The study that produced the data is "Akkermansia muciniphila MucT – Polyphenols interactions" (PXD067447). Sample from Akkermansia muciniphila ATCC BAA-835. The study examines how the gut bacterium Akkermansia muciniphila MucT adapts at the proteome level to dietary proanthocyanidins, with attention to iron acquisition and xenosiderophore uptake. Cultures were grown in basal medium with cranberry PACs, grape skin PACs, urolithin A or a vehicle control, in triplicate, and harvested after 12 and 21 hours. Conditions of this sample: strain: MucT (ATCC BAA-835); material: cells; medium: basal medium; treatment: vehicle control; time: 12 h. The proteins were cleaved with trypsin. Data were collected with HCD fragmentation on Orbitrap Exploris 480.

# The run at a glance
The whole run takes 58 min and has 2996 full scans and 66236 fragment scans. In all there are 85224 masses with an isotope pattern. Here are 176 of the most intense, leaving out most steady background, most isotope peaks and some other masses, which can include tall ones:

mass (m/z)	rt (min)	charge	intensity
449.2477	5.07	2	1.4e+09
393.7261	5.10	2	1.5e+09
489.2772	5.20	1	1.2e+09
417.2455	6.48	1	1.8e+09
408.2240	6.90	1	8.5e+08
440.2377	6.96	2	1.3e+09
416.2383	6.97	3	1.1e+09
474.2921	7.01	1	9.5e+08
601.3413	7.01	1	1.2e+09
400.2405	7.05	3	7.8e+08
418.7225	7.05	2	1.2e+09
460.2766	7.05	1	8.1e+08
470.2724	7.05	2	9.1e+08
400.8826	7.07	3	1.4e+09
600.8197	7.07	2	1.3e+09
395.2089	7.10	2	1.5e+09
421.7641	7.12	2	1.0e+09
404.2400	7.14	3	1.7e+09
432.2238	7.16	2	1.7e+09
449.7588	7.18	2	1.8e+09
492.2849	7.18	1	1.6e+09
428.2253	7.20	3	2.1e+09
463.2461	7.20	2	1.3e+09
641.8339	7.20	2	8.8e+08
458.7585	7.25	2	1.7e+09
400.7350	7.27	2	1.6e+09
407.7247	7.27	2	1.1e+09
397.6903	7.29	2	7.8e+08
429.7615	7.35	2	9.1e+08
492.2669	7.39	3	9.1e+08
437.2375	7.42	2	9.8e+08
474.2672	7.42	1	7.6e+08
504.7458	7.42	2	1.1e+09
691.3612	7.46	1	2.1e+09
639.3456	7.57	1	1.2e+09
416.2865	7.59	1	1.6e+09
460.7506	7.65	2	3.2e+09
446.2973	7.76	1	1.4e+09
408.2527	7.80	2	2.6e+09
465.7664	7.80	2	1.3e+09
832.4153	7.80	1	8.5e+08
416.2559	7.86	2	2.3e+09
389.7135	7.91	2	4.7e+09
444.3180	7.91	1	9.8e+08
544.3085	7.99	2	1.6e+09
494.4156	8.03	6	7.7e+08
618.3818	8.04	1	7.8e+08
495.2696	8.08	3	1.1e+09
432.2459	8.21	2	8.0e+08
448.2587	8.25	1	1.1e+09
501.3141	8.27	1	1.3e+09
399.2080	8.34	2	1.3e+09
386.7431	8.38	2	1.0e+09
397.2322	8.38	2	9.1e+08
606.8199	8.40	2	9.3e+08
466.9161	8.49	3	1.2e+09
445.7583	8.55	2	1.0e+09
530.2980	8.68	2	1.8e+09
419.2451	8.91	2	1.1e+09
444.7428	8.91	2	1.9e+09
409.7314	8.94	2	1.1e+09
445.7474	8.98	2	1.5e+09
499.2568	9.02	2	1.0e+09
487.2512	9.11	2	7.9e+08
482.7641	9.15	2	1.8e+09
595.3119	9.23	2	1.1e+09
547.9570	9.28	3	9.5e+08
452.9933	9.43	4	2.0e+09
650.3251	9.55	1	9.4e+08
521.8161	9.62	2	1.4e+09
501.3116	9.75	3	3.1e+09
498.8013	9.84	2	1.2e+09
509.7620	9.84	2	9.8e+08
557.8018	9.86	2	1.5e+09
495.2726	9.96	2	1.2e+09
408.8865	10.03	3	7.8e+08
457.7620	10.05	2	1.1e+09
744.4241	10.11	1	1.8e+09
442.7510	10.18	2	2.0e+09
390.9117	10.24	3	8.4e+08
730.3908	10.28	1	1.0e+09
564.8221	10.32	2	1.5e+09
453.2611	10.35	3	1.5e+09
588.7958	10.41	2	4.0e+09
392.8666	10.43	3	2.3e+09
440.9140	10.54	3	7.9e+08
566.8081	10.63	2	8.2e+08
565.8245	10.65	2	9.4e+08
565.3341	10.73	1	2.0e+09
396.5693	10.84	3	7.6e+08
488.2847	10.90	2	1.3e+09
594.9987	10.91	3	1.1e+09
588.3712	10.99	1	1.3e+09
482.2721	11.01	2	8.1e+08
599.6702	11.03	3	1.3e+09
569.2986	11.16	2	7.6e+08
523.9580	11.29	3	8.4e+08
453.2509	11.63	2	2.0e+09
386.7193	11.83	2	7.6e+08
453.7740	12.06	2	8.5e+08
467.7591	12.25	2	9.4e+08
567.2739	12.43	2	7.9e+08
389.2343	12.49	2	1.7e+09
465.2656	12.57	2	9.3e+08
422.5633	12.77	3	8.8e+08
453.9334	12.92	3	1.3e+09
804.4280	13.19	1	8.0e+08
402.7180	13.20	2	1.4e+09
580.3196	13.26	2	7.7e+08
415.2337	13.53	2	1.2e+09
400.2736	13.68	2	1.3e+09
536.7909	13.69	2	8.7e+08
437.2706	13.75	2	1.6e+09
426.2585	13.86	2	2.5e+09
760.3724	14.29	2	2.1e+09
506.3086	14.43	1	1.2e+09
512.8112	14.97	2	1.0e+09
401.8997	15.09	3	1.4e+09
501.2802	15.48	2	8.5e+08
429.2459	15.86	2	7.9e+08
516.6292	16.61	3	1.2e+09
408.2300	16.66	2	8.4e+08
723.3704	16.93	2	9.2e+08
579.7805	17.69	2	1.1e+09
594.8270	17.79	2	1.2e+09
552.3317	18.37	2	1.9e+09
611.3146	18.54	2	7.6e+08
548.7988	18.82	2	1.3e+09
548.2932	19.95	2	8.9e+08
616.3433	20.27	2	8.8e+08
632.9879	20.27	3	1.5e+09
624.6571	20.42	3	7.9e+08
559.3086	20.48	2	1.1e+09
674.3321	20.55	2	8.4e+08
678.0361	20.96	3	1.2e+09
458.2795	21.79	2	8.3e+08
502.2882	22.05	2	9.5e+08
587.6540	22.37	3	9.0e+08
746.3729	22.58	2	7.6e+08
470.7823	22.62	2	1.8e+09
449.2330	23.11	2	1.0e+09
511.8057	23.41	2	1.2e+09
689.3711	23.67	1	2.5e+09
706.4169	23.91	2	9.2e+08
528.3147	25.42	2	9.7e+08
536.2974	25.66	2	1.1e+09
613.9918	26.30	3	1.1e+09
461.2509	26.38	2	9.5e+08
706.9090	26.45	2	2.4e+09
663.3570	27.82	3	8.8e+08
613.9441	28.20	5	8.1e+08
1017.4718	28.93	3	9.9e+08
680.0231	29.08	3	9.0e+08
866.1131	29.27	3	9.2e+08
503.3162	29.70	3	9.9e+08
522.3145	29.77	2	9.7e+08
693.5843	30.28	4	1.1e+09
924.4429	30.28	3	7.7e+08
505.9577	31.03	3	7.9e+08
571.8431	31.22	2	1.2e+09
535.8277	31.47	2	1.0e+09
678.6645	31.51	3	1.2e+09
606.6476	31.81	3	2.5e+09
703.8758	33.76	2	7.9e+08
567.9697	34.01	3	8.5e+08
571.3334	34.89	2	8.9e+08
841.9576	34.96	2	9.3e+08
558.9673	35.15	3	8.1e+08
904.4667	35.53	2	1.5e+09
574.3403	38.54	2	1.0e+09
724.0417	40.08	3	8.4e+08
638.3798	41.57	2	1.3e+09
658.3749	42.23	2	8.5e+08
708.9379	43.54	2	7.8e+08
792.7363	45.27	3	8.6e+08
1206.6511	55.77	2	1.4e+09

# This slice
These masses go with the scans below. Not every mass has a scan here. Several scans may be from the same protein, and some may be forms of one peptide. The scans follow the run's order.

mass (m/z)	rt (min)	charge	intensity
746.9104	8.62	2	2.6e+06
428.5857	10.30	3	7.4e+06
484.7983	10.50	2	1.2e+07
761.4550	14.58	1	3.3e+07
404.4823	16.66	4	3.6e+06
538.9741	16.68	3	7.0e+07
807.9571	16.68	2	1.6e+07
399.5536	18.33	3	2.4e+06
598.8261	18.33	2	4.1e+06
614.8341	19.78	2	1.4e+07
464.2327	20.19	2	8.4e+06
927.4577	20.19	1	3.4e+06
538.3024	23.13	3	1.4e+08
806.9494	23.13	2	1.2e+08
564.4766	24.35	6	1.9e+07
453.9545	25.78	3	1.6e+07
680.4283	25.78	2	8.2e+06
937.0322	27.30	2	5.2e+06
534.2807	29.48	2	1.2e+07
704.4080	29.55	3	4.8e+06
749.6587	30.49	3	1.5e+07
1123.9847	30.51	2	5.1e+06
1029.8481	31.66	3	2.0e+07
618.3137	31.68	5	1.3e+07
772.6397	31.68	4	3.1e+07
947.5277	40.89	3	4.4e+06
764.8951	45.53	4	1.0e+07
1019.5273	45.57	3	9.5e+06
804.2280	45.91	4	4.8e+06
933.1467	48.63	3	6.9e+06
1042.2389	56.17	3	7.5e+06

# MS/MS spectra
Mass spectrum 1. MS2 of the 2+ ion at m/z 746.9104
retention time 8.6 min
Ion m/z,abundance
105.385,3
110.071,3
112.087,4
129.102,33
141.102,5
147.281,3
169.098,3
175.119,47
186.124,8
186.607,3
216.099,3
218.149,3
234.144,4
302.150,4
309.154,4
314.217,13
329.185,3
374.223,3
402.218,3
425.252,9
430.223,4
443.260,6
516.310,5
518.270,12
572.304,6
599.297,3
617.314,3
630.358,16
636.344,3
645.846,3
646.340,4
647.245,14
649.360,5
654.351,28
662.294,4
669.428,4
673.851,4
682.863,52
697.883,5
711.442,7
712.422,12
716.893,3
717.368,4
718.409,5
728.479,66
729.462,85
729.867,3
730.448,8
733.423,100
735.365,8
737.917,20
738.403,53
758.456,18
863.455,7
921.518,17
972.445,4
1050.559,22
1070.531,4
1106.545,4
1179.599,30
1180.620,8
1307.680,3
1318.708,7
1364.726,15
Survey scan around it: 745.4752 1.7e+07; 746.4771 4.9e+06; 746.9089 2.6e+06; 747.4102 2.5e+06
ID: KGKEEYKNEVLR, 0.99
Labelled peaks: 175.119 (y(1)); 516.310 (y(4)); 630.358 (y(5)); 758.456 (y(6)); 921.518 (y(7)); 1050.559 (y(8)); 1179.599 (y(9)); 1307.680 (y(10)); 654.351 (y(10)(2+)); 1364.726 (y(11)); 682.863 (y(11)(2+)); 186.124 (b(2)); 314.217 (b(3)); 443.260 (b(4)); 572.304 (b(5)); 735.365 (b(6)); 863.455 (b(7)); 1106.545 (b(9)); 1318.708 (b(11)); 645.846 (y(10)-NH3(2+)); 673.851 (y(11)-H2O(2+)); 169.098 (b(2)-NH3); 425.252 (b(4)-H2O); 738.403 (precursor-NH3(2+)); 112.087 (imm(R-NH3))

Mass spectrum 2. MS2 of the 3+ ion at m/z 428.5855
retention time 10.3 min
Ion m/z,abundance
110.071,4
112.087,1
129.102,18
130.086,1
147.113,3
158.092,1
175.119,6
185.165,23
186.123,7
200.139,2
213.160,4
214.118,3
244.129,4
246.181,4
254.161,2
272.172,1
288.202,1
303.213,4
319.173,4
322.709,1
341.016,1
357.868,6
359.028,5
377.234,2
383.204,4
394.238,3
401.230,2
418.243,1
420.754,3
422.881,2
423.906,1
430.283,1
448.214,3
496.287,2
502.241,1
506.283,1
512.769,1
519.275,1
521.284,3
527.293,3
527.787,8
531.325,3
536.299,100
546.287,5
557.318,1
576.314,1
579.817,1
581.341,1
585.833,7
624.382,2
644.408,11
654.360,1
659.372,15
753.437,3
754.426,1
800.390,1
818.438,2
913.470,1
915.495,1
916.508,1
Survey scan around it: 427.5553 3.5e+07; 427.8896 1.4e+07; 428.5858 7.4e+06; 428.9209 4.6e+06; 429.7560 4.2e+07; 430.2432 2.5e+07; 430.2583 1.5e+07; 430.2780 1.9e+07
ID: LVPRLEKEGSR, 0.99
Labelled peaks: 175.119 (y(1)); 319.173 (y(3)); 448.214 (y(4)); 576.314 (y(5)); 818.438 (y(7)); 536.299 (y(9)(2+)); 357.868 (y(9)(3+)); 585.833 (y(10)(2+)); 213.160 (b(2)); 158.092 (y(1)-NH3); 527.293 (y(9)-H2O(2+)); 527.787 (y(9)-NH3(2+)); 185.165 (a(2)); 254.161 (internal PR); 496.287 (internal PRLE); 624.382 (internal PRLEK); 112.087 (imm(R-NH3))

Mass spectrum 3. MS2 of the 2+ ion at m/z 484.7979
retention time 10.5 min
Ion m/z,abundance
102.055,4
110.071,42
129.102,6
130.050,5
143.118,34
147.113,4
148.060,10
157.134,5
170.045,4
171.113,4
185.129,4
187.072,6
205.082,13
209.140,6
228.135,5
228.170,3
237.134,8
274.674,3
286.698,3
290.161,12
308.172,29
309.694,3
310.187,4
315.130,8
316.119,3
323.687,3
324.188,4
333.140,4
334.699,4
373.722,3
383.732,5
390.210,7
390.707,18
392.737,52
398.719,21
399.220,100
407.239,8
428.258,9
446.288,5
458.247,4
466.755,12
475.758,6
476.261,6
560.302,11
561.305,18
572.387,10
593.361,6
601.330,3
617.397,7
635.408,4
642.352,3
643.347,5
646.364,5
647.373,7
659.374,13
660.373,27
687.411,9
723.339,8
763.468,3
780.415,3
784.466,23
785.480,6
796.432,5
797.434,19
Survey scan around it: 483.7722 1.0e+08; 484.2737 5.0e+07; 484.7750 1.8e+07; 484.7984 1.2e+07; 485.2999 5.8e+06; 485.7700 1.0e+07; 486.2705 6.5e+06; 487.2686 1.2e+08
ID: IAPDGKIVR, 0.99
Labelled peaks: 572.387 (y(5)); 286.698 (y(5)(2+)); 687.411 (y(6)); 784.466 (y(7)); 392.737 (y(7)(2+)); 428.258 (y(8)(2+)); 185.129 (b(2)); 383.732 (y(7)-H2O(2+)); 157.134 (a(2))
Probable second peptide in the scan: GIHVKVQGE (2+), giving 148.060 (y(1)); 171.113 (b(2)); 205.082 (y(2)); 308.172 (b(3)); 333.140 (y(3)); 407.239 (b(4)); 560.302 (y(5)); 659.374 (y(6)); 796.432 (y(7))

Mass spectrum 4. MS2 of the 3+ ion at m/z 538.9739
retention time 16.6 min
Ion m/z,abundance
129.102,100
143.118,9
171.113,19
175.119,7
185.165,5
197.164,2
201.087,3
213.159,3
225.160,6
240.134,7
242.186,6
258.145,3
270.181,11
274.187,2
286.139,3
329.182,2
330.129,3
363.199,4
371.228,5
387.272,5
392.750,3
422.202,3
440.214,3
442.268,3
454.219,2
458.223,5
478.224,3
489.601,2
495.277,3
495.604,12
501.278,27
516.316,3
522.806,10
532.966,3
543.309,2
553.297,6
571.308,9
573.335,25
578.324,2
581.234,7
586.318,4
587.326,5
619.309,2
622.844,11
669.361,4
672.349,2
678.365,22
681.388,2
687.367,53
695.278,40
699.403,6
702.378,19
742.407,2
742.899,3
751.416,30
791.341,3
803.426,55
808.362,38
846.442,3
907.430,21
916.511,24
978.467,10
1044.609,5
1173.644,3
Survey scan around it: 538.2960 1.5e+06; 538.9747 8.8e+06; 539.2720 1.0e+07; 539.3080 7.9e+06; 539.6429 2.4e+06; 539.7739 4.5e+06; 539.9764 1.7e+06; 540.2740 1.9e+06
ID: IKEAEKITEGELVR, 0.99
Labelled peaks: 175.119 (y(1)); 274.187 (y(2)); 387.272 (y(3)); 516.316 (y(4)); 573.335 (y(5)); 702.378 (y(6)); 803.426 (y(7)); 916.511 (y(8)); 1044.609 (y(9)); 522.806 (y(9)(2+)); 1173.644 (y(10)); 587.326 (y(10)(2+)); 622.844 (y(11)(2+)); 687.367 (y(12)(2+)); 751.416 (y(13)(2+)); 501.278 (y(13)(3+)); 242.186 (b(2)); 371.228 (b(3)); 442.268 (b(4)); 571.308 (b(5)); 699.403 (b(6)); 578.324 (y(10)-H2O(2+)); 678.365 (y(12)-H2O(2+)); 742.407 (y(13)-H2O(2+)); 742.899 (y(13)-NH3(2+)); 225.160 (b(2)-NH3); 553.297 (b(5)-H2O); 681.388 (b(6)-H2O); 532.966 (precursor-H2O(3+)); 185.165 (internal LV-CO); 201.087 (internal EA); 213.159 (internal LV); 240.134 (internal KE-H2O); 258.145 (internal KE); 329.182 (internal KEA); 330.129 (internal EAE); 458.223 (internal KEAE)
Probable second peptide in the scan: VAVLNCDSTR (2+), giving 171.113 (b(2)); 270.181 (b(3)); 363.199 (y(3)); 478.224 (y(4)); 581.234 (y(5)); 695.278 (y(6)); 808.362 (y(7)); 907.430 (y(8)); 978.467 (y(9))

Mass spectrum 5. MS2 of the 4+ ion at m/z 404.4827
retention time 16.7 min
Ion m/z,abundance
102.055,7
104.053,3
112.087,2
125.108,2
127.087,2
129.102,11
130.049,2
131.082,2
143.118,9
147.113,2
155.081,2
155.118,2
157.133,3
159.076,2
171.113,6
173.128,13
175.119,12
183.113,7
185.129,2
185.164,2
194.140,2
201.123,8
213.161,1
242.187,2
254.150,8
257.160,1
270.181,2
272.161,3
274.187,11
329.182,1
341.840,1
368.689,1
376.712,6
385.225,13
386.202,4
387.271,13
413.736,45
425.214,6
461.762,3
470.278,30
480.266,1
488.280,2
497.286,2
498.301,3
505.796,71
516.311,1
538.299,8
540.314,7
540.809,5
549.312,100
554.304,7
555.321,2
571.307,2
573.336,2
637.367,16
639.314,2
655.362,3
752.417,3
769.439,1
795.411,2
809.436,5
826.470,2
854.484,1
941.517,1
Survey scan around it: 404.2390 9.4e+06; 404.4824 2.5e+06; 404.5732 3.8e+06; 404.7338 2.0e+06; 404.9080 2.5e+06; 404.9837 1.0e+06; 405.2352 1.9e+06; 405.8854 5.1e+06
The same neutral mass as scan 4, at another charge and at about the same time. Recurring here: scan 4's b(2), b(5), y(1), y(2), y(3), y(4) and y(5).
ID: IKEAEKITEGELVR, 0.90
Labelled peaks: 175.119 (y(1)); 274.187 (y(2)); 387.271 (y(3)); 194.140 (y(3)(2+)); 516.311 (y(4)); 573.336 (y(5)); 242.187 (b(2)); 571.307 (b(5)); 257.160 (y(2)-NH3); 498.301 (y(4)-H2O); 555.321 (y(5)-H2O); 102.055 (imm(E)); 112.087 (imm(R-NH3))
Probable second peptide in the scan: AVVLYSR (2+), giving 171.113 (b(2)); 270.181 (b(3)); 425.214 (y(3)); 538.299 (y(4)); 637.367 (y(5))

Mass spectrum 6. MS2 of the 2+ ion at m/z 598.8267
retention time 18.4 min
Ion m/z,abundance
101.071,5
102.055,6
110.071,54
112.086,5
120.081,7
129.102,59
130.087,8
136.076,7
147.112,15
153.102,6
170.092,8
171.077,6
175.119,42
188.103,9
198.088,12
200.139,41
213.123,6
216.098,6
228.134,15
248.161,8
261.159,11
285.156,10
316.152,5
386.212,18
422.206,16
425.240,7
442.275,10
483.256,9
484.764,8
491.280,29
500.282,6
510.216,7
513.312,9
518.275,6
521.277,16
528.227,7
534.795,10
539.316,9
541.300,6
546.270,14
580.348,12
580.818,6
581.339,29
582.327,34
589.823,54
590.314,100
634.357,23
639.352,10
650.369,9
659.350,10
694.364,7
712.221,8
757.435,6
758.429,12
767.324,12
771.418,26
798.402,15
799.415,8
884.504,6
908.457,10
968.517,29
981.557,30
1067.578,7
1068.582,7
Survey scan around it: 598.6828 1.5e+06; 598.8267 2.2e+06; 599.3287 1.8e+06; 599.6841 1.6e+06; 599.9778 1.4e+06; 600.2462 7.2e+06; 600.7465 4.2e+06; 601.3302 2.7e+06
ID: QSPLHLVC(+71.04)TK, 0.90
Labelled peaks: 147.112 (y(1)); 248.161 (y(2)); 422.206 (y(3)); 521.277 (y(4)); 634.357 (y(5)); 771.418 (y(6)); 386.212 (y(6)(2+)); 884.504 (y(7)); 981.557 (y(8)); 491.280 (y(8)(2+)); 1068.582 (y(9)); 534.795 (y(9)(2+)); 216.098 (b(2)); 129.102 (y(1)-H2O); 130.087 (y(1)-NH3); 198.088 (b(2)-H2O); 546.270 (b(5)-NH3); 659.350 (b(6)-NH3); 757.435 (b(7)-H2O); 758.429 (b(7)-NH3); 101.071 (a(1)); 188.103 (a(2)); 285.156 (a(3)); 589.823 (precursor-H2O(2+)); 590.314 (precursor-NH3(2+)); 110.071 (imm(H))

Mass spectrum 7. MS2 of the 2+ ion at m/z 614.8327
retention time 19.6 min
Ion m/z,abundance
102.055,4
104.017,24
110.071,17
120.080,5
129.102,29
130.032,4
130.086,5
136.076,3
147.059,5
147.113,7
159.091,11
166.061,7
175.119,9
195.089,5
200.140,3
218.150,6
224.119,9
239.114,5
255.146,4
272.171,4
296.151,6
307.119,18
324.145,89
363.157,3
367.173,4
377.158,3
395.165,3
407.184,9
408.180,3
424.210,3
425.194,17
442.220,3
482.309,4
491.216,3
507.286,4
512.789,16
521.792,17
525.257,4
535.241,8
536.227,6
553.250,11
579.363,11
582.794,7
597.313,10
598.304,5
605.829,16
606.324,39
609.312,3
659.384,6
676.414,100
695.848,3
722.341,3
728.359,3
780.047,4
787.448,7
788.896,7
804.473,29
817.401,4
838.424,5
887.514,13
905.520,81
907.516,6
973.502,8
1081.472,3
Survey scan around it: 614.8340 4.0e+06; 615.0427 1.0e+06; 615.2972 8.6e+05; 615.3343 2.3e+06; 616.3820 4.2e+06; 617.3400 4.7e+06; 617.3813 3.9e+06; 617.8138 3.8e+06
ID: WHTQPPPLPR, 0.99
Labelled peaks: 175.119 (y(1)); 272.171 (y(2)); 482.309 (y(4)); 579.363 (y(5)); 676.414 (y(6)); 804.473 (y(7)); 905.520 (y(8)); 521.792 (y(9)(2+)); 324.145 (b(2)); 425.194 (b(3)); 553.250 (b(4)); 255.146 (y(2)-NH3); 659.384 (y(6)-NH3); 787.448 (y(7)-NH3); 887.514 (y(8)-H2O); 512.789 (y(9)-H2O(2+)); 407.184 (b(3)-H2O); 535.241 (b(4)-H2O); 536.227 (b(4)-NH3); 296.151 (a(2)); 525.257 (a(4)); 605.829 (precursor-H2O(2+)); 606.324 (precursor-NH3(2+)); 239.114 (internal HT); 367.173 (internal HTQ); 110.071 (imm(H)); 159.091 (imm(W))

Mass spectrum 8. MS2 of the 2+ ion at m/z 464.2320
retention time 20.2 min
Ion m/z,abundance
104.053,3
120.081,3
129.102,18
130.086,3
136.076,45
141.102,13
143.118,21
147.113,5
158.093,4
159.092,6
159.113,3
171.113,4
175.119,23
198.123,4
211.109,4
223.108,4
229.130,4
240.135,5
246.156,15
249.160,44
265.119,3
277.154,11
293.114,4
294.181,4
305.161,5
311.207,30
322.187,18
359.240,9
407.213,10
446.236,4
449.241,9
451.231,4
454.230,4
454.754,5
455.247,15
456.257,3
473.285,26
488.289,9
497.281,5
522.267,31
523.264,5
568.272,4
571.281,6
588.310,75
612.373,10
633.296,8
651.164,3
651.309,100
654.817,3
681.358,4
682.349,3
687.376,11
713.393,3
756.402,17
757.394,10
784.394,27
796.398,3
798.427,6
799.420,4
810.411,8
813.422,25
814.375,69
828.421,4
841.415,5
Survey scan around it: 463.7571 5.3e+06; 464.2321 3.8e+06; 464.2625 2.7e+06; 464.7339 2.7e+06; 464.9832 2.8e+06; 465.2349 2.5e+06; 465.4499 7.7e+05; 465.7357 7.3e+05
ID: IYEAEFR, 0.99
Labelled peaks: 175.119 (y(1)); 322.187 (y(2)); 451.231 (y(3)); 522.267 (y(4)); 651.309 (y(5)); 814.375 (y(6)); 277.154 (b(2)); 158.093 (y(1)-NH3); 305.161 (y(2)-NH3); 633.296 (y(5)-H2O); 249.160 (a(2)); 265.119 (internal YE-CO); 293.114 (internal YE); 120.081 (imm(F)); 136.076 (imm(Y))

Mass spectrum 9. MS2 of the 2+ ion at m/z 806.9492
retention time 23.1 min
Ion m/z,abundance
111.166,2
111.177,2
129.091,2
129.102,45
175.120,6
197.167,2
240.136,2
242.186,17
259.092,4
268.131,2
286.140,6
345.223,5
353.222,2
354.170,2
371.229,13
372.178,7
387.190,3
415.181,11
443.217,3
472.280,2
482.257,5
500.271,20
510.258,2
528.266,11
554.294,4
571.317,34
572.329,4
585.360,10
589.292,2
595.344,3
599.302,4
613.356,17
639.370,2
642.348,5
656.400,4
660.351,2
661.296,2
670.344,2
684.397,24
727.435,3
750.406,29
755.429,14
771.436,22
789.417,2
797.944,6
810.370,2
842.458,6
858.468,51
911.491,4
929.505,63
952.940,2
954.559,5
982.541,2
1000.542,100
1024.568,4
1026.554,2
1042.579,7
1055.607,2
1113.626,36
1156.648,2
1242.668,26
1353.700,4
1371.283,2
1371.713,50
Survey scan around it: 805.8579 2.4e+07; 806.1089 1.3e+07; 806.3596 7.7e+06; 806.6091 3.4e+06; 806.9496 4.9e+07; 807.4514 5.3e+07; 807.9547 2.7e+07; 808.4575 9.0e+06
ID: IKEEIAASSLPEAVR, 0.99
Labelled peaks: 175.120 (y(1)); 345.223 (y(3)); 571.317 (y(5)); 771.436 (y(7)); 858.468 (y(8)); 1000.542 (y(10)); 1113.626 (y(11)); 1242.668 (y(12)); 1371.713 (y(13)); 750.406 (y(14)(2+)); 242.186 (b(2)); 371.229 (b(3)); 500.271 (b(4)); 613.356 (b(5)); 684.397 (b(6)); 755.429 (b(7)); 842.458 (b(8)); 1042.579 (b(10)); 554.294 (y(5)-NH3); 1353.700 (y(13)-H2O); 353.222 (b(3)-H2O); 482.257 (b(4)-H2O); 595.344 (b(5)-H2O); 911.491 (b(9)-H2O); 1024.568 (b(10)-H2O); 472.280 (a(4)); 585.360 (a(5)); 656.400 (a(6)); 727.435 (a(7)); 797.944 (precursor-H2O(2+)); 259.092 (internal EE); 372.178 (internal EEI); 387.190 (internal KEE); 443.217 (internal EEIA)

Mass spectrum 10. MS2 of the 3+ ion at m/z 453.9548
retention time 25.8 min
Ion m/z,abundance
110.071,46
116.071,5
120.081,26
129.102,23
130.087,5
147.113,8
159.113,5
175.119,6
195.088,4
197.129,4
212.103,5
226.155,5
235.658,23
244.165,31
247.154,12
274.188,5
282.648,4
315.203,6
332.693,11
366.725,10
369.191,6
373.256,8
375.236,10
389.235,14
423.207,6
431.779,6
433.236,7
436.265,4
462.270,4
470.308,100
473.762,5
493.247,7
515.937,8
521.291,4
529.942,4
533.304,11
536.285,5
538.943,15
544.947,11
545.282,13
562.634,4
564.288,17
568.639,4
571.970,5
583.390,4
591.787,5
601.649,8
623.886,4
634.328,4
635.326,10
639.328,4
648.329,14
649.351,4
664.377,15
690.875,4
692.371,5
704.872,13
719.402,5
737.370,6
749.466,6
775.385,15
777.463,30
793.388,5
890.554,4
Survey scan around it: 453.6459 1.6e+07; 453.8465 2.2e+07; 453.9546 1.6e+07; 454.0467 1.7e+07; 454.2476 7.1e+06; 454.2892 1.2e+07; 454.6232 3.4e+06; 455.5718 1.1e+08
ID: LKGHLDLIPVVR, 0.99
Labelled peaks: 175.119 (y(1)); 274.188 (y(2)); 373.256 (y(3)); 470.308 (y(4)); 235.658 (y(4)(2+)); 583.390 (y(5)); 623.886 (y(11)(2+)); 436.265 (b(4)); 664.377 (b(6)); 332.693 (b(6)(2+)); 777.463 (b(7)); 389.235 (b(7)(2+)); 890.554 (b(8)); 749.466 (a(7)); 110.071 (imm(H))
Probable second peptide in the scan: VRQHTDKVDCLLHSVAFAPK (5+), giving 147.113 (y(1)); 244.165 (y(2)); 315.203 (y(3)); 462.270 (y(4)); 521.291 (b(4)); 533.304 (y(5)); 737.370 (b(6))

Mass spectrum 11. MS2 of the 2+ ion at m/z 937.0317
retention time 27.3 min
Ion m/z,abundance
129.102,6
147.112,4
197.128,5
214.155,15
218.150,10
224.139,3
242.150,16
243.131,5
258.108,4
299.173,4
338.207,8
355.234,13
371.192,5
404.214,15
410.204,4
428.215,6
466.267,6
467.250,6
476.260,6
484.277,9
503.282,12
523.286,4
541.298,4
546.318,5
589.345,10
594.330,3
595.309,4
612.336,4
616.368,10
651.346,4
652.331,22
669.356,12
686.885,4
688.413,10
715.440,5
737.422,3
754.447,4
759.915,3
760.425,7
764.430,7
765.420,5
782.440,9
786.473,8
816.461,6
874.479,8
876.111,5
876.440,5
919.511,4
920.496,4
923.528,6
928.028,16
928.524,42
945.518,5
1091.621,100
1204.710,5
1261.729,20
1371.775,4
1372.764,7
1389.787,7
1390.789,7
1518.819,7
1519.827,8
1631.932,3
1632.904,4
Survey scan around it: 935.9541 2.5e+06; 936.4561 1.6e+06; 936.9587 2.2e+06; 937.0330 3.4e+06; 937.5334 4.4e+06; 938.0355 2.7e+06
ID: QLLEQGIPAHAVIVGEAK, 0.99
Labelled peaks: 147.112 (y(1)); 218.150 (y(2)); 404.214 (y(4)); 503.282 (y(5)); 616.368 (y(6)); 715.440 (y(7)); 786.473 (y(8)); 923.528 (y(9)); 1091.621 (y(11)); 546.318 (y(11)(2+)); 1204.710 (y(12)); 1261.729 (y(13)); 1389.787 (y(14)); 1518.819 (y(15)); 759.915 (y(15)(2+)); 816.461 (y(16)(2+)); 242.150 (b(2)); 355.234 (b(3)); 484.277 (b(4)); 612.336 (b(5)); 669.356 (b(6)); 782.440 (b(7)); 129.102 (y(1)-H2O); 1371.775 (y(14)-H2O); 1372.764 (y(14)-NH3); 686.885 (y(14)-NH3(2+)); 224.139 (b(2)-H2O); 338.207 (b(3)-NH3); 466.267 (b(4)-H2O); 467.250 (b(4)-NH3); 594.330 (b(5)-H2O); 595.309 (b(5)-NH3); 651.346 (b(6)-H2O); 652.331 (b(6)-NH3); 764.430 (b(7)-H2O); 765.420 (b(7)-NH3); 214.155 (a(2)); 754.447 (a(7)); 928.028 (precursor-H2O(2+)); 928.524 (precursor-NH3(2+)); 258.108 (internal EQ); 299.173 (internal QGI); 371.192 (internal LEQ); 428.215 (internal LEQG); 476.260 (internal PAHAV); 589.345 (internal PAHAVI); 1390.789 (y(14) 13C); 1519.827 (y(15) 13C)

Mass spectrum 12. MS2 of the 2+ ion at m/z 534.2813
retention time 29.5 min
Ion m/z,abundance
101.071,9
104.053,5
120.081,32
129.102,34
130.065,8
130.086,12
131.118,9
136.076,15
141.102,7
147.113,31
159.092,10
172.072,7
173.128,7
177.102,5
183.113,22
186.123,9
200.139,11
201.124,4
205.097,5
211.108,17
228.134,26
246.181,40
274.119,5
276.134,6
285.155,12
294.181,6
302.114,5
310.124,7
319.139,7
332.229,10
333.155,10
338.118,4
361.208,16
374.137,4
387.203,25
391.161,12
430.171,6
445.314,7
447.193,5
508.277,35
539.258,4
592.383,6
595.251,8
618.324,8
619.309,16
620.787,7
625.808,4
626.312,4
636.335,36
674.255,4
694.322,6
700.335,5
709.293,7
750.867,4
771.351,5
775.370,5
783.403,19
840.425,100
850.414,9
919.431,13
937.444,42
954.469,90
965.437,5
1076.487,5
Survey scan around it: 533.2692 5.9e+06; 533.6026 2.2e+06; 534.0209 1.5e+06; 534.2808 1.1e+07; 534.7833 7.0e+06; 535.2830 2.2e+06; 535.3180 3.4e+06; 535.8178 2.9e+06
ID: INGFQFDVK, 0.99
Labelled peaks: 147.113 (y(1)); 246.181 (y(2)); 361.208 (y(3)); 508.277 (y(4)); 636.335 (y(5)); 783.403 (y(6)); 840.425 (y(7)); 954.469 (y(8)); 228.134 (b(2)); 285.155 (b(3)); 129.102 (y(1)-H2O); 130.086 (y(1)-NH3); 618.324 (y(5)-H2O); 619.309 (y(5)-NH3); 937.444 (y(8)-NH3); 211.108 (b(2)-NH3); 200.139 (a(2)); 172.072 (internal NG); 177.102 (internal GF-CO); 205.097 (internal GF); 276.134 (internal FQ); 319.139 (internal NGF); 333.155 (internal GFQ); 391.161 (internal QFD); 101.071 (imm(Q)); 120.081 (imm(F))

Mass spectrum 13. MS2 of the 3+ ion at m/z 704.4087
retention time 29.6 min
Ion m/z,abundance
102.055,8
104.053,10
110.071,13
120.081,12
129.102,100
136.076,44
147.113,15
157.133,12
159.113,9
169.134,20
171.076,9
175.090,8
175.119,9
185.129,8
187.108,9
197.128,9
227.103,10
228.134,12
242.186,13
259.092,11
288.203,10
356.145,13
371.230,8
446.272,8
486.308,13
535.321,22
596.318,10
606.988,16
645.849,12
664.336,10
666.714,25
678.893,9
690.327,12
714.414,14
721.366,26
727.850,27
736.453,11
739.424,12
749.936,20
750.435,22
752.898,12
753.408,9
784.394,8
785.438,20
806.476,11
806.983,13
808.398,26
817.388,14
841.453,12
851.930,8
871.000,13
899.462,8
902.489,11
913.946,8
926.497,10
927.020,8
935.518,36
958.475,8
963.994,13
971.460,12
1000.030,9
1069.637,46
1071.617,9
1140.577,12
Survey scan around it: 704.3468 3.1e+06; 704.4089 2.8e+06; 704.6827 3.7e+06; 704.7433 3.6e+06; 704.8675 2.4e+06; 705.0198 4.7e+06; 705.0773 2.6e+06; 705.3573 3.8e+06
Relative to scan 9, this peptide measures about 498.32 Da heavier. The peaks in common include scan 9's b(2) and b(3). Moved by the same mass: scan 9's y(5) to 1069.637 (y(10) here).
ID: IKEEIAASSLPEAVRASVLK, 0.90
Labelled peaks: 147.113 (y(1)); 1069.637 (y(10)); 535.321 (y(10)(2+)); 678.893 (y(13)(2+)); 714.414 (y(14)(2+)); 749.936 (y(15)(2+)); 806.476 (y(16)(2+)); 871.000 (y(17)(2+)); 935.518 (y(18)(2+)); 666.714 (y(19)(3+)); 242.186 (b(2)); 371.230 (b(3)); 129.102 (y(1)-H2O); 102.055 (imm(E)); 750.435 (y(15)(2+) 13C); 806.983 (y(16)(2+) 13C)
Probable second peptide in the scan: KVSVEELPEEYSGSMTLGR (3+), giving 175.119 (y(1)); 446.272 (y(4)); 721.366 (y(7)); 785.438 (b(7)); 808.398 (y(8)); 971.460 (y(9)); 1140.577 (b(10))

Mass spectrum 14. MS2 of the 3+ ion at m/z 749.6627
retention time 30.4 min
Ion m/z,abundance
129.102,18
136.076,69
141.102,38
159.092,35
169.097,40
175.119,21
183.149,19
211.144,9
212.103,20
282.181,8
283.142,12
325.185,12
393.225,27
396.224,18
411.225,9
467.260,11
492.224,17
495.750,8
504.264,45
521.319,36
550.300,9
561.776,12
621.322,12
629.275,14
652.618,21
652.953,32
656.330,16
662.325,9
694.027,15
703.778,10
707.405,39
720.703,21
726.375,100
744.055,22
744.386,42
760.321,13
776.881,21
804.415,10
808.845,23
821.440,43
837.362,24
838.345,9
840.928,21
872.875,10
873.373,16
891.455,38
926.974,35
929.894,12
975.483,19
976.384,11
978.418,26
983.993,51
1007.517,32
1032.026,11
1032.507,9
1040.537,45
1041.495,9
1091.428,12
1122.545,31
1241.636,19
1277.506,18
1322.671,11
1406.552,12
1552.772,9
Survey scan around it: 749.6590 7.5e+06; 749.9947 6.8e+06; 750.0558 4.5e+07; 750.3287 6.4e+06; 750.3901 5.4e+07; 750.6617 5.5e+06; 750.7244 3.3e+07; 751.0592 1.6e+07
ID: GAYPNAGPIEWDSEMHGMER, 0.99
Labelled peaks: 175.119 (y(1)); 492.224 (y(4)); 629.275 (y(5)); 760.321 (y(6)); 976.384 (y(8)); 1091.428 (y(9)); 1277.506 (y(10)); 1406.552 (y(11)); 703.778 (y(11)(2+)); 808.845 (y(13)(2+)); 837.362 (y(14)(2+)); 872.875 (y(15)(2+)); 929.894 (y(16)(2+)); 978.418 (y(17)(2+)); 652.618 (y(17)(3+)); 283.142 (internal PNA); 550.300 (internal PNAGPI); 136.076 (imm(Y)); 159.092 (imm(W)); 652.953 (y(17)(3+) 13C); 873.373 (y(15)(2+) 13C)

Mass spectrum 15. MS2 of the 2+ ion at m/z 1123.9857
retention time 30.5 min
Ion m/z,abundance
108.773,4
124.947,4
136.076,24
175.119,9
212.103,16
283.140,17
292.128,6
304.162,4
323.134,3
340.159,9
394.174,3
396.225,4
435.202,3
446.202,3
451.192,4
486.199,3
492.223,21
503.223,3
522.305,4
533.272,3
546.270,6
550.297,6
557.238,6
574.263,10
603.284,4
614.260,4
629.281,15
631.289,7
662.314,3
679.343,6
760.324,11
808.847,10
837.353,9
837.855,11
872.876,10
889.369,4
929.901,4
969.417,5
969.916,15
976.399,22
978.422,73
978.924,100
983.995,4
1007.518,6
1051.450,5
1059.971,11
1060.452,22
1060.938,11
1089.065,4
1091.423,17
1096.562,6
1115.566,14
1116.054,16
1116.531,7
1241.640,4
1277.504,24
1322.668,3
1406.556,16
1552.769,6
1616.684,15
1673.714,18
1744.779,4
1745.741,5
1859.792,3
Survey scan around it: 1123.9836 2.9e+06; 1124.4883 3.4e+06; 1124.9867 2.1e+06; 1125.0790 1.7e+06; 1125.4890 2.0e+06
The same neutral mass as scan 14, in a different charge state and at about the same time. Shared peaks include that scan's y(9), y(10), y(11), y(13)(2+), y(14)(2+), y(15)(2+), y(16)(2+) and y(17)(2+).
ID: GAYPNAGPIEWDSEMHGMER, 0.99
Labelled peaks: 175.119 (y(1)); 304.162 (y(2)); 435.202 (y(3)); 492.223 (y(4)); 629.281 (y(5)); 760.324 (y(6)); 889.369 (y(7)); 976.399 (y(8)); 1091.423 (y(9)); 1277.504 (y(10)); 1406.556 (y(11)); 1616.684 (y(13)); 808.847 (y(13)(2+)); 1673.714 (y(14)); 837.353 (y(14)(2+)); 872.876 (y(15)(2+)); 929.901 (y(16)(2+)); 978.422 (y(17)(2+)); 292.128 (b(3)); 503.223 (b(5)); 574.263 (b(6)); 631.289 (b(7)); 969.417 (y(17)-H2O(2+)); 969.916 (y(17)-NH3(2+)); 1051.450 (y(18)-NH3(2+)); 486.199 (b(5)-NH3); 557.238 (b(6)-NH3); 614.260 (b(7)-NH3); 546.270 (a(6)); 212.103 (internal PN); 283.140 (internal PNA); 446.202 (internal AYPN); 550.297 (internal PNAGPI); 136.076 (imm(Y)); 837.855 (y(14)(2+) 13C); 978.924 (y(17)(2+) 13C)

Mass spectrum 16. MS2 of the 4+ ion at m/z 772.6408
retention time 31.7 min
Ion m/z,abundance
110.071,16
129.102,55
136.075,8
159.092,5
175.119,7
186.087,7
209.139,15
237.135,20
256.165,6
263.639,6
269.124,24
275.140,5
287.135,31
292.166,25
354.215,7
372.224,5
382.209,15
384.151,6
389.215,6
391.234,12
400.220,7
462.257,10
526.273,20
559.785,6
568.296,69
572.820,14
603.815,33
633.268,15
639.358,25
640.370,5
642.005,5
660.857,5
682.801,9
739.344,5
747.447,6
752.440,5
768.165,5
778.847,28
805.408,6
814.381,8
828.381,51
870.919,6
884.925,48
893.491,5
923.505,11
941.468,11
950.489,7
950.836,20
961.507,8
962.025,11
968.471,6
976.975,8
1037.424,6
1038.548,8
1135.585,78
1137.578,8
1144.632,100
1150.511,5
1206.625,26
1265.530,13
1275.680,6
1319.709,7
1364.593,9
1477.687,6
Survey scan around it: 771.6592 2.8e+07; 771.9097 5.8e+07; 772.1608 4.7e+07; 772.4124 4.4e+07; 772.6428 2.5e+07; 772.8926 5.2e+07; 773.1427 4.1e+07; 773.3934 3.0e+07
ID: YKVEVADSRDDYDVLIAPDGNILHVDR, 0.99
Labelled peaks: 175.119 (y(1)); 389.215 (y(3)); 526.273 (y(4)); 263.639 (y(4)(2+)); 639.358 (y(5)); 752.440 (y(6)); 923.505 (y(8)); 462.257 (y(8)(2+)); 1135.585 (y(10)); 568.296 (y(10)(2+)); 1206.625 (y(11)); 603.815 (y(11)(2+)); 1319.709 (y(12)); 292.166 (b(2)); 391.234 (b(3)); 805.408 (b(7)); 778.847 (b(13)(2+)); 828.381 (b(14)(2+)); 884.925 (b(15)(2+)); 941.468 (b(16)(2+)); 976.975 (b(17)(2+)); 559.785 (y(10)-NH3(2+)); 275.140 (b(2)-NH3); 968.471 (b(17)-NH3(2+)); 209.139 (internal HV-CO); 237.135 (internal HV); 384.151 (internal PDGN); 110.071 (imm(H)); 136.075 (imm(Y))

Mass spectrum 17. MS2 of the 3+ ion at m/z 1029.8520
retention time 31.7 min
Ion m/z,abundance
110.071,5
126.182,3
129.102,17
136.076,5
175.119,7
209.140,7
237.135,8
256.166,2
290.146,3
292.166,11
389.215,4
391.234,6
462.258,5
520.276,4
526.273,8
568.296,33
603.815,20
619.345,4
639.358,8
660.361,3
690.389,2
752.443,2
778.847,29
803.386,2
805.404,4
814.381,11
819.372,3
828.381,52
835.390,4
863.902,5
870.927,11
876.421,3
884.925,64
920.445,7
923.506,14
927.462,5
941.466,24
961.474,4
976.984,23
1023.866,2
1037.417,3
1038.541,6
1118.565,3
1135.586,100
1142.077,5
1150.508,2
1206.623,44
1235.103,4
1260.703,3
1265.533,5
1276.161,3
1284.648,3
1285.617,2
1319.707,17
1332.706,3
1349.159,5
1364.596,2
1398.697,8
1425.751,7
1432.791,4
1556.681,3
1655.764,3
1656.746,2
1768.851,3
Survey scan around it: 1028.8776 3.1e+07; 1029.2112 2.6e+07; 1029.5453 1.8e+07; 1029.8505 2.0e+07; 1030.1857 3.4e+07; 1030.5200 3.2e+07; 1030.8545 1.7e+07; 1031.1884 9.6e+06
Same neutral mass as scan 16, in a different charge state and at about the same time. Recurring here: that scan's y(6), y(8), y(8)(2+), y(10), y(10)(2+), y(11), y(11)(2+) and y(12).
ID: YKVEVADSRDDYDVLIAPDGNILHVDR, 0.99
Labelled peaks: 175.119 (y(1)); 290.146 (y(2)); 389.215 (y(3)); 526.273 (y(4)); 639.358 (y(5)); 752.443 (y(6)); 923.506 (y(8)); 462.258 (y(8)(2+)); 1038.541 (y(9)); 1135.586 (y(10)); 568.296 (y(10)(2+)); 1206.623 (y(11)); 603.815 (y(11)(2+)); 1319.707 (y(12)); 660.361 (y(12)(2+)); 1432.791 (y(13)); 1142.077 (y(20)(2+)); 1235.103 (y(22)(2+)); 1284.648 (y(23)(2+)); 1349.159 (y(24)(2+)); 1398.697 (y(25)(2+)); 292.166 (b(2)); 391.234 (b(3)); 520.276 (b(4)); 619.345 (b(5)); 690.389 (b(6)); 805.404 (b(7)); 1556.681 (b(13)); 778.847 (b(13)(2+)); 1655.764 (b(14)); 828.381 (b(14)(2+)); 1768.851 (b(15)); 884.925 (b(15)(2+)); 941.466 (b(16)(2+)); 976.984 (b(17)(2+)); 1118.565 (y(10)-NH3); 819.372 (b(14)-H2O(2+)); 209.140 (internal HV-CO); 237.135 (internal HV); 110.071 (imm(H)); 136.076 (imm(Y))

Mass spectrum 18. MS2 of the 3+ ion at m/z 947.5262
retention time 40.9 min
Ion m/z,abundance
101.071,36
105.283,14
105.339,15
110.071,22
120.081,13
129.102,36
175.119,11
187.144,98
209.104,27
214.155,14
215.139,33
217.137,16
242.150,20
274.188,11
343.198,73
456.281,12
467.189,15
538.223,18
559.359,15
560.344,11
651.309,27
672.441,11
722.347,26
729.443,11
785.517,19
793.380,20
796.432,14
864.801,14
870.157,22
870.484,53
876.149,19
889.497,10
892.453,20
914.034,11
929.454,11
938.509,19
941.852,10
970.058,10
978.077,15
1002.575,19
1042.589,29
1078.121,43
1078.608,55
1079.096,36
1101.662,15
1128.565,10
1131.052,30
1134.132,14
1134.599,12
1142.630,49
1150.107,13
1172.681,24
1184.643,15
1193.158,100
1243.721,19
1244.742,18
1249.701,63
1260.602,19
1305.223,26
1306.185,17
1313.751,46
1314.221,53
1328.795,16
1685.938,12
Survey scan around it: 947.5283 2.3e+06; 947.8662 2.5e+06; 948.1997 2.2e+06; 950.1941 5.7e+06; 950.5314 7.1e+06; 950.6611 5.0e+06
ID: TIQLTEAEQQEIKTANEKLLGLTLR, 0.99
Labelled peaks: 175.119 (y(1)); 559.359 (y(5)); 672.441 (y(6)); 785.517 (y(7)); 1328.795 (y(12)); 914.034 (y(16)(2+)); 978.077 (y(17)(2+)); 1042.589 (y(18)(2+)); 1078.121 (y(19)(2+)); 1142.630 (y(20)(2+)); 1193.158 (y(21)(2+)); 1249.701 (y(22)(2+)); 876.149 (y(23)(3+)); 215.139 (b(2)); 343.198 (b(3)); 456.281 (b(4)); 1134.132 (y(20)-NH3(2+)); 1184.643 (y(21)-NH3(2+)); 1305.223 (y(23)-NH3(2+)); 187.144 (a(2)); 941.852 (precursor-NH3(3+)); 214.155 (internal IQ-CO); 242.150 (internal IQ); 101.071 (imm(Q))

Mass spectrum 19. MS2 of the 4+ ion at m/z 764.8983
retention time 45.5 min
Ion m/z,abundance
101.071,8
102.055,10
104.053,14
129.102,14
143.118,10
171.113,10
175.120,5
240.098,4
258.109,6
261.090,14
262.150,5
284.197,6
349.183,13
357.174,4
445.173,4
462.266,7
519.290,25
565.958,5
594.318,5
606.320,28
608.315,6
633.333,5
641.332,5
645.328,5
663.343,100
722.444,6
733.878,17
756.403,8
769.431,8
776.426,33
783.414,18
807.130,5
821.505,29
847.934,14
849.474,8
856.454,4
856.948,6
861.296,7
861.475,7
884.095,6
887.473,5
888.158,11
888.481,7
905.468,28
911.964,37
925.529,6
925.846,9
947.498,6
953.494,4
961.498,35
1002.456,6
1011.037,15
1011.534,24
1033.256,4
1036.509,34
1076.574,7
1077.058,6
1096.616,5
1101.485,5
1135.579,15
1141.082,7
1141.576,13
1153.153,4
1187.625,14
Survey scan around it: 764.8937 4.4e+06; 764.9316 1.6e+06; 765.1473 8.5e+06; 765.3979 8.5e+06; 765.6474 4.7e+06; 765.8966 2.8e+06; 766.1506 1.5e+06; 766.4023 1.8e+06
ID: MKIVHLVPSMESGGVEQVVMELGSGLSSR, 0.98
Labelled peaks: 175.120 (y(1)); 262.150 (y(2)); 349.183 (y(3)); 462.266 (y(4)); 519.290 (y(5)); 606.320 (y(6)); 663.343 (y(7)); 776.426 (y(8)); 905.468 (y(9)); 1036.509 (y(10)); 1135.579 (y(11)); 722.444 (b(6)); 821.505 (b(7)); 733.878 (b(14)(2+)); 783.414 (b(15)(2+)); 847.934 (b(16)(2+)); 911.964 (b(17)(2+)); 608.315 (b(17)(3+)); 961.498 (b(18)(2+)); 641.332 (b(18)(3+)); 1011.037 (b(19)(2+)); 1141.082 (b(21)(2+)); 645.328 (y(7)-H2O); 143.118 (internal LG-CO); 171.113 (internal LG); 240.098 (internal EQ-H2O); 258.109 (internal EQ); 261.090 (internal ME); 445.173 (internal PSME); 101.071 (imm(Q)); 102.055 (imm(E)); 104.053 (imm(M)); 1011.534 (b(19)(2+) 13C); 1141.576 (b(21)(2+) 13C)

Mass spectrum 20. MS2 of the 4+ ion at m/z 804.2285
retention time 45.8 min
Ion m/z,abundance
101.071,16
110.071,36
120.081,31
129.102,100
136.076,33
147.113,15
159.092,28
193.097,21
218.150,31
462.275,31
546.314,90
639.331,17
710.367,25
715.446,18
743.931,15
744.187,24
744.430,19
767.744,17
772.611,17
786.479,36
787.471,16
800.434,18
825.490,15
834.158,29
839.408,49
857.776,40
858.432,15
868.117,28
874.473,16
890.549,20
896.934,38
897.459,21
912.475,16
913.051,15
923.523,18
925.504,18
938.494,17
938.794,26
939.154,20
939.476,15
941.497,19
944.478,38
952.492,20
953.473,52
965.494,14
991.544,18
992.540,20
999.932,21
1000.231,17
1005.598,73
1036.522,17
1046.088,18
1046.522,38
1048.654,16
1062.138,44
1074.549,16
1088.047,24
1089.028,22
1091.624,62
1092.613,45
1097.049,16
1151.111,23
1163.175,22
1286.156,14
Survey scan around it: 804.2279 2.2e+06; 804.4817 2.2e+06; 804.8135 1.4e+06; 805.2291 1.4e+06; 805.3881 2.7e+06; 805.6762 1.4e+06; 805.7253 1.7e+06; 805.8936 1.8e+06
Against scan 11, the neutral mass is about 1340.84 Da heavier. The peaks in common include scan 11's y(1), y(2), y(7), y(8), y(9), y(11) and y(11)(2+).
ID: LKGHLDLIPVVRQLLEQGIPAHAVIVGEAK, 0.90
Labelled peaks: 147.113 (y(1)); 218.150 (y(2)); 715.446 (y(7)); 786.479 (y(8)); 923.523 (y(9)); 462.275 (y(9)(2+)); 1091.624 (y(11)); 546.314 (y(11)(2+)); 743.931 (y(28)(4+)); 890.549 (b(8)); 913.051 (b(16)(2+)); 1005.598 (b(18)(2+)); 1062.138 (b(19)(2+)); 129.102 (y(1)-H2O); 101.071 (imm(Q)); 110.071 (imm(H)); 744.187 (y(28)(4+) 13C)

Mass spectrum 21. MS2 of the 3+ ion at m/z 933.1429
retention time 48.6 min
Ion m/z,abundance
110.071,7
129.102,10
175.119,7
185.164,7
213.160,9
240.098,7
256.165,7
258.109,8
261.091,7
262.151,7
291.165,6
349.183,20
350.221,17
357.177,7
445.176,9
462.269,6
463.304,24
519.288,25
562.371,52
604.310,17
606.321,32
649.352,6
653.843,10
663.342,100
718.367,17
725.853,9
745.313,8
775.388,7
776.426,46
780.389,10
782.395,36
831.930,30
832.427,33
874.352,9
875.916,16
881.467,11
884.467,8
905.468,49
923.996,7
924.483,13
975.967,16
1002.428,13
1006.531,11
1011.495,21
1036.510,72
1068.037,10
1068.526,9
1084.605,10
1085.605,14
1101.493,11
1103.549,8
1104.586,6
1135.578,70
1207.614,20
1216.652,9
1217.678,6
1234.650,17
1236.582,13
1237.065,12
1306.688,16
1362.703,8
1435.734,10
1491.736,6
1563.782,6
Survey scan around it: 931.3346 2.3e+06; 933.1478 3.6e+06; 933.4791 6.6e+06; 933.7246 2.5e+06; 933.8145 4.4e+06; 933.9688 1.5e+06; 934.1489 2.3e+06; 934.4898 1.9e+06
Relative to scan 19, this peptide measures about 259.16 Da lighter. The peaks in common include that scan's y(4), y(5), y(6), y(7), y(8), y(9), y(10) and y(11). Moved by the same mass, divided by the ion's charge: scan 19's b(14)(2+) to 604.310 (b(12)(2+) here), b(15)(2+) to 653.843 (b(13)(2+) here), b(16)(2+) to 718.367 (b(14)(2+) here), b(17)(2+) to 782.395 (b(15)(2+) here), b(18)(2+) to 831.930 (b(16)(2+) here).
ID: IVHLVPSMESGGVEQVVMELGSGLSSR, 0.99
Labelled peaks: 175.119 (y(1)); 262.151 (y(2)); 349.183 (y(3)); 462.269 (y(4)); 519.288 (y(5)); 606.321 (y(6)); 663.342 (y(7)); 776.426 (y(8)); 905.468 (y(9)); 1036.510 (y(10)); 1135.578 (y(11)); 1234.650 (y(12)); 1362.703 (y(13)); 1491.736 (y(14)); 213.160 (b(2)); 350.221 (b(3)); 463.304 (b(4)); 562.371 (b(5)); 1006.531 (b(9)); 1207.614 (b(12)); 604.310 (b(12)(2+)); 1306.688 (b(13)); 653.843 (b(13)(2+)); 1435.734 (b(14)); 718.367 (b(14)(2+)); 1563.782 (b(15)); 782.395 (b(15)(2+)); 831.930 (b(16)(2+)); 881.467 (b(17)(2+)); 185.164 (a(2)); 240.098 (internal EQ-H2O); 258.109 (internal EQ); 261.091 (internal ME); 357.177 (internal VEQ); 445.176 (internal PSME); 110.071 (imm(H)); 832.427 (b(16)(2+) 13C)

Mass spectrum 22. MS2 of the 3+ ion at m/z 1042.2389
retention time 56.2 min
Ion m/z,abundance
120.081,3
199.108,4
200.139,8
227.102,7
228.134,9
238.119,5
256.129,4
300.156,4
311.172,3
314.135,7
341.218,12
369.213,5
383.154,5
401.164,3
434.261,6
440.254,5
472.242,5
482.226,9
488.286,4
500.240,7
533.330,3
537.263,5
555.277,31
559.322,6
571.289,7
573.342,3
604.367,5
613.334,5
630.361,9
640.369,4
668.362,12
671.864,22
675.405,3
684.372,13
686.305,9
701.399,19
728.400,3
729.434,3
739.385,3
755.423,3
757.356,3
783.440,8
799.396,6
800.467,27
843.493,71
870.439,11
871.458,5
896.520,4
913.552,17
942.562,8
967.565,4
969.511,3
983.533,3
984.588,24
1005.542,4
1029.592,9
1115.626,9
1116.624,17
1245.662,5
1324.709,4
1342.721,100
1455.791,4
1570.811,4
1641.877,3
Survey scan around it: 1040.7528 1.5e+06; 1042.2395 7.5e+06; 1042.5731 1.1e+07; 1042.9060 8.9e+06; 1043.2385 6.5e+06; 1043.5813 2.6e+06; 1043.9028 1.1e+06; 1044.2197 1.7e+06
ID: NILFAAAVLAMPSALADIPESSVPAAAVSSIK, 0.99
Labelled peaks: 434.261 (y(4)); 533.330 (y(5)); 604.367 (y(6)); 675.405 (y(7)); 843.493 (y(9)); 942.562 (y(10)); 1029.592 (y(11)); 1116.624 (y(12)); 1245.662 (y(13)); 1342.721 (y(14)); 671.864 (y(14)(2+)); 1455.791 (y(15)); 728.400 (y(15)(2+)); 1641.877 (y(17)); 1005.542 (y(21)(2+)); 228.134 (b(2)); 341.218 (b(3)); 488.286 (b(4)); 559.322 (b(5)); 630.361 (b(6)); 701.399 (b(7)); 800.467 (b(8)); 913.552 (b(9)); 984.588 (b(10)); 1115.626 (b(11)); 1324.709 (y(14)-H2O); 613.334 (b(6)-NH3); 684.372 (b(7)-NH3); 783.440 (b(8)-NH3); 896.520 (b(9)-NH3); 967.565 (b(10)-NH3); 200.139 (a(2)); 199.108 (internal PE-CO); 227.102 (internal PE); 238.119 (internal PSA-H2O); 256.129 (internal PSA); 300.156 (internal LAD); 311.172 (internal PAAA); 314.135 (internal PES); 369.213 (internal PSAL); 401.164 (internal PESS); 440.254 (internal PSALA); 555.277 (internal PSALAD); 120.081 (imm(F))

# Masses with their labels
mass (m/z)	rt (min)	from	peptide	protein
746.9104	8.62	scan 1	KGKEEYKNEVLR	Glycosyl transferase group 1 (B2UNG8)
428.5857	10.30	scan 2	LVPRLEKEGSR	Glycosyl transferase group 1 (B2UNG8)
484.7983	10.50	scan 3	IAPDGKIVR	Uncharacterized protein (B2UKV9)
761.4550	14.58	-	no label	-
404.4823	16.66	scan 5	IKEAEKITEGELVR	Uncharacterized protein (B2UKV9)
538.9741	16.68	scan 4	IKEAEKITEGELVR	Uncharacterized protein (B2UKV9)
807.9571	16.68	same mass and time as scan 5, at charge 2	IKEAEKITEGELVR	Uncharacterized protein (B2UKV9)
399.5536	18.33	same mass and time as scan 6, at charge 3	QSPLHLVC(+71.04)TK	Ankyrin (B2UNE4)
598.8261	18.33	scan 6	QSPLHLVC(+71.04)TK	Ankyrin (B2UNE4)
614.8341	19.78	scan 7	WHTQPPPLPR	Glycosyl transferase group 1 (B2UNG8)
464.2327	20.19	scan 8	IYEAEFR	Uncharacterized protein (B2UKV9)
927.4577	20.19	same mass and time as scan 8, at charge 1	IYEAEFR	Uncharacterized protein (B2UKV9)
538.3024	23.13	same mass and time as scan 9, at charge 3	IKEEIAASSLPEAVR	Uncharacterized protein (B2UKV9)
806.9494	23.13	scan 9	IKEEIAASSLPEAVR	Uncharacterized protein (B2UKV9)
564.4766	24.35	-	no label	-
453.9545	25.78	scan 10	LKGHLDLIPVVR	Glycosyl transferase group 1 (B2UNG8)
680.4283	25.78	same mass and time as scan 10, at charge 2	LKGHLDLIPVVR	Glycosyl transferase group 1 (B2UNG8)
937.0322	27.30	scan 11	QLLEQGIPAHAVIVGEAK	Glycosyl transferase group 1 (B2UNG8)
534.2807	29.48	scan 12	INGFQFDVK	Uncharacterized protein (B2UKV9)
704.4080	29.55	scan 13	IKEEIAASSLPEAVRASVLK	Uncharacterized protein (B2UKV9)
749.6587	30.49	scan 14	GAYPNAGPIEWDSEMHGMER	Uncharacterized protein (B2UKV9)
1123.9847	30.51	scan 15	GAYPNAGPIEWDSEMHGMER	Uncharacterized protein (B2UKV9)
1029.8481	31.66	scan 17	YKVEVADSRDDYDVLIAPDGNILHVDR	Uncharacterized protein (B2UKV9)
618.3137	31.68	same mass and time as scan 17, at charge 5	YKVEVADSRDDYDVLIAPDGNILHVDR	Uncharacterized protein (B2UKV9)
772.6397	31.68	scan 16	YKVEVADSRDDYDVLIAPDGNILHVDR	Uncharacterized protein (B2UKV9)
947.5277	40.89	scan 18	TIQLTEAEQQEIKTANEKLLGLTLR	Ankyrin (B2UNE4)
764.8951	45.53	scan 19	MKIVHLVPSMESGGVEQVVMELGSGLSSR	Glycosyl transferase group 1 (B2UNG8)
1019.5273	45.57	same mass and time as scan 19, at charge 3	MKIVHLVPSMESGGVEQVVMELGSGLSSR	Glycosyl transferase group 1 (B2UNG8)
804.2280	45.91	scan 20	LKGHLDLIPVVRQLLEQGIPAHAVIVGEAK	Glycosyl transferase group 1 (B2UNG8)
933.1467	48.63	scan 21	IVHLVPSMESGGVEQVVMELGSGLSSR	Glycosyl transferase group 1 (B2UNG8)
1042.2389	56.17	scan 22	NILFAAAVLAMPSALADIPESSVPAAAVSSIK	Uncharacterized protein (B2UKV9)

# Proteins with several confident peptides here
- Scans 1, 2, 7, 10, 11, 19, 20 and 21: 8 peptides of Glycosyl transferase group 1 (Amuc_0442, B2UNG8). These scans cover residues 1-29, 42-52, 204-245 and 335-344 of its 370 residues.
- Scans 3, 4, 5, 8, 9, 12, 13, 14, 15, 16, 17 and 22: 9 peptides of Uncharacterized protein (Amuc_1409, B2UKV9). These scans cover residues 7-103 and 110-150 of its 150 residues.
- Scans 6 and 18: 2 peptides of Ankyrin (Amuc_0418, B2UNE4). These scans cover residues 28-52 and 253-262 of its 352 residues.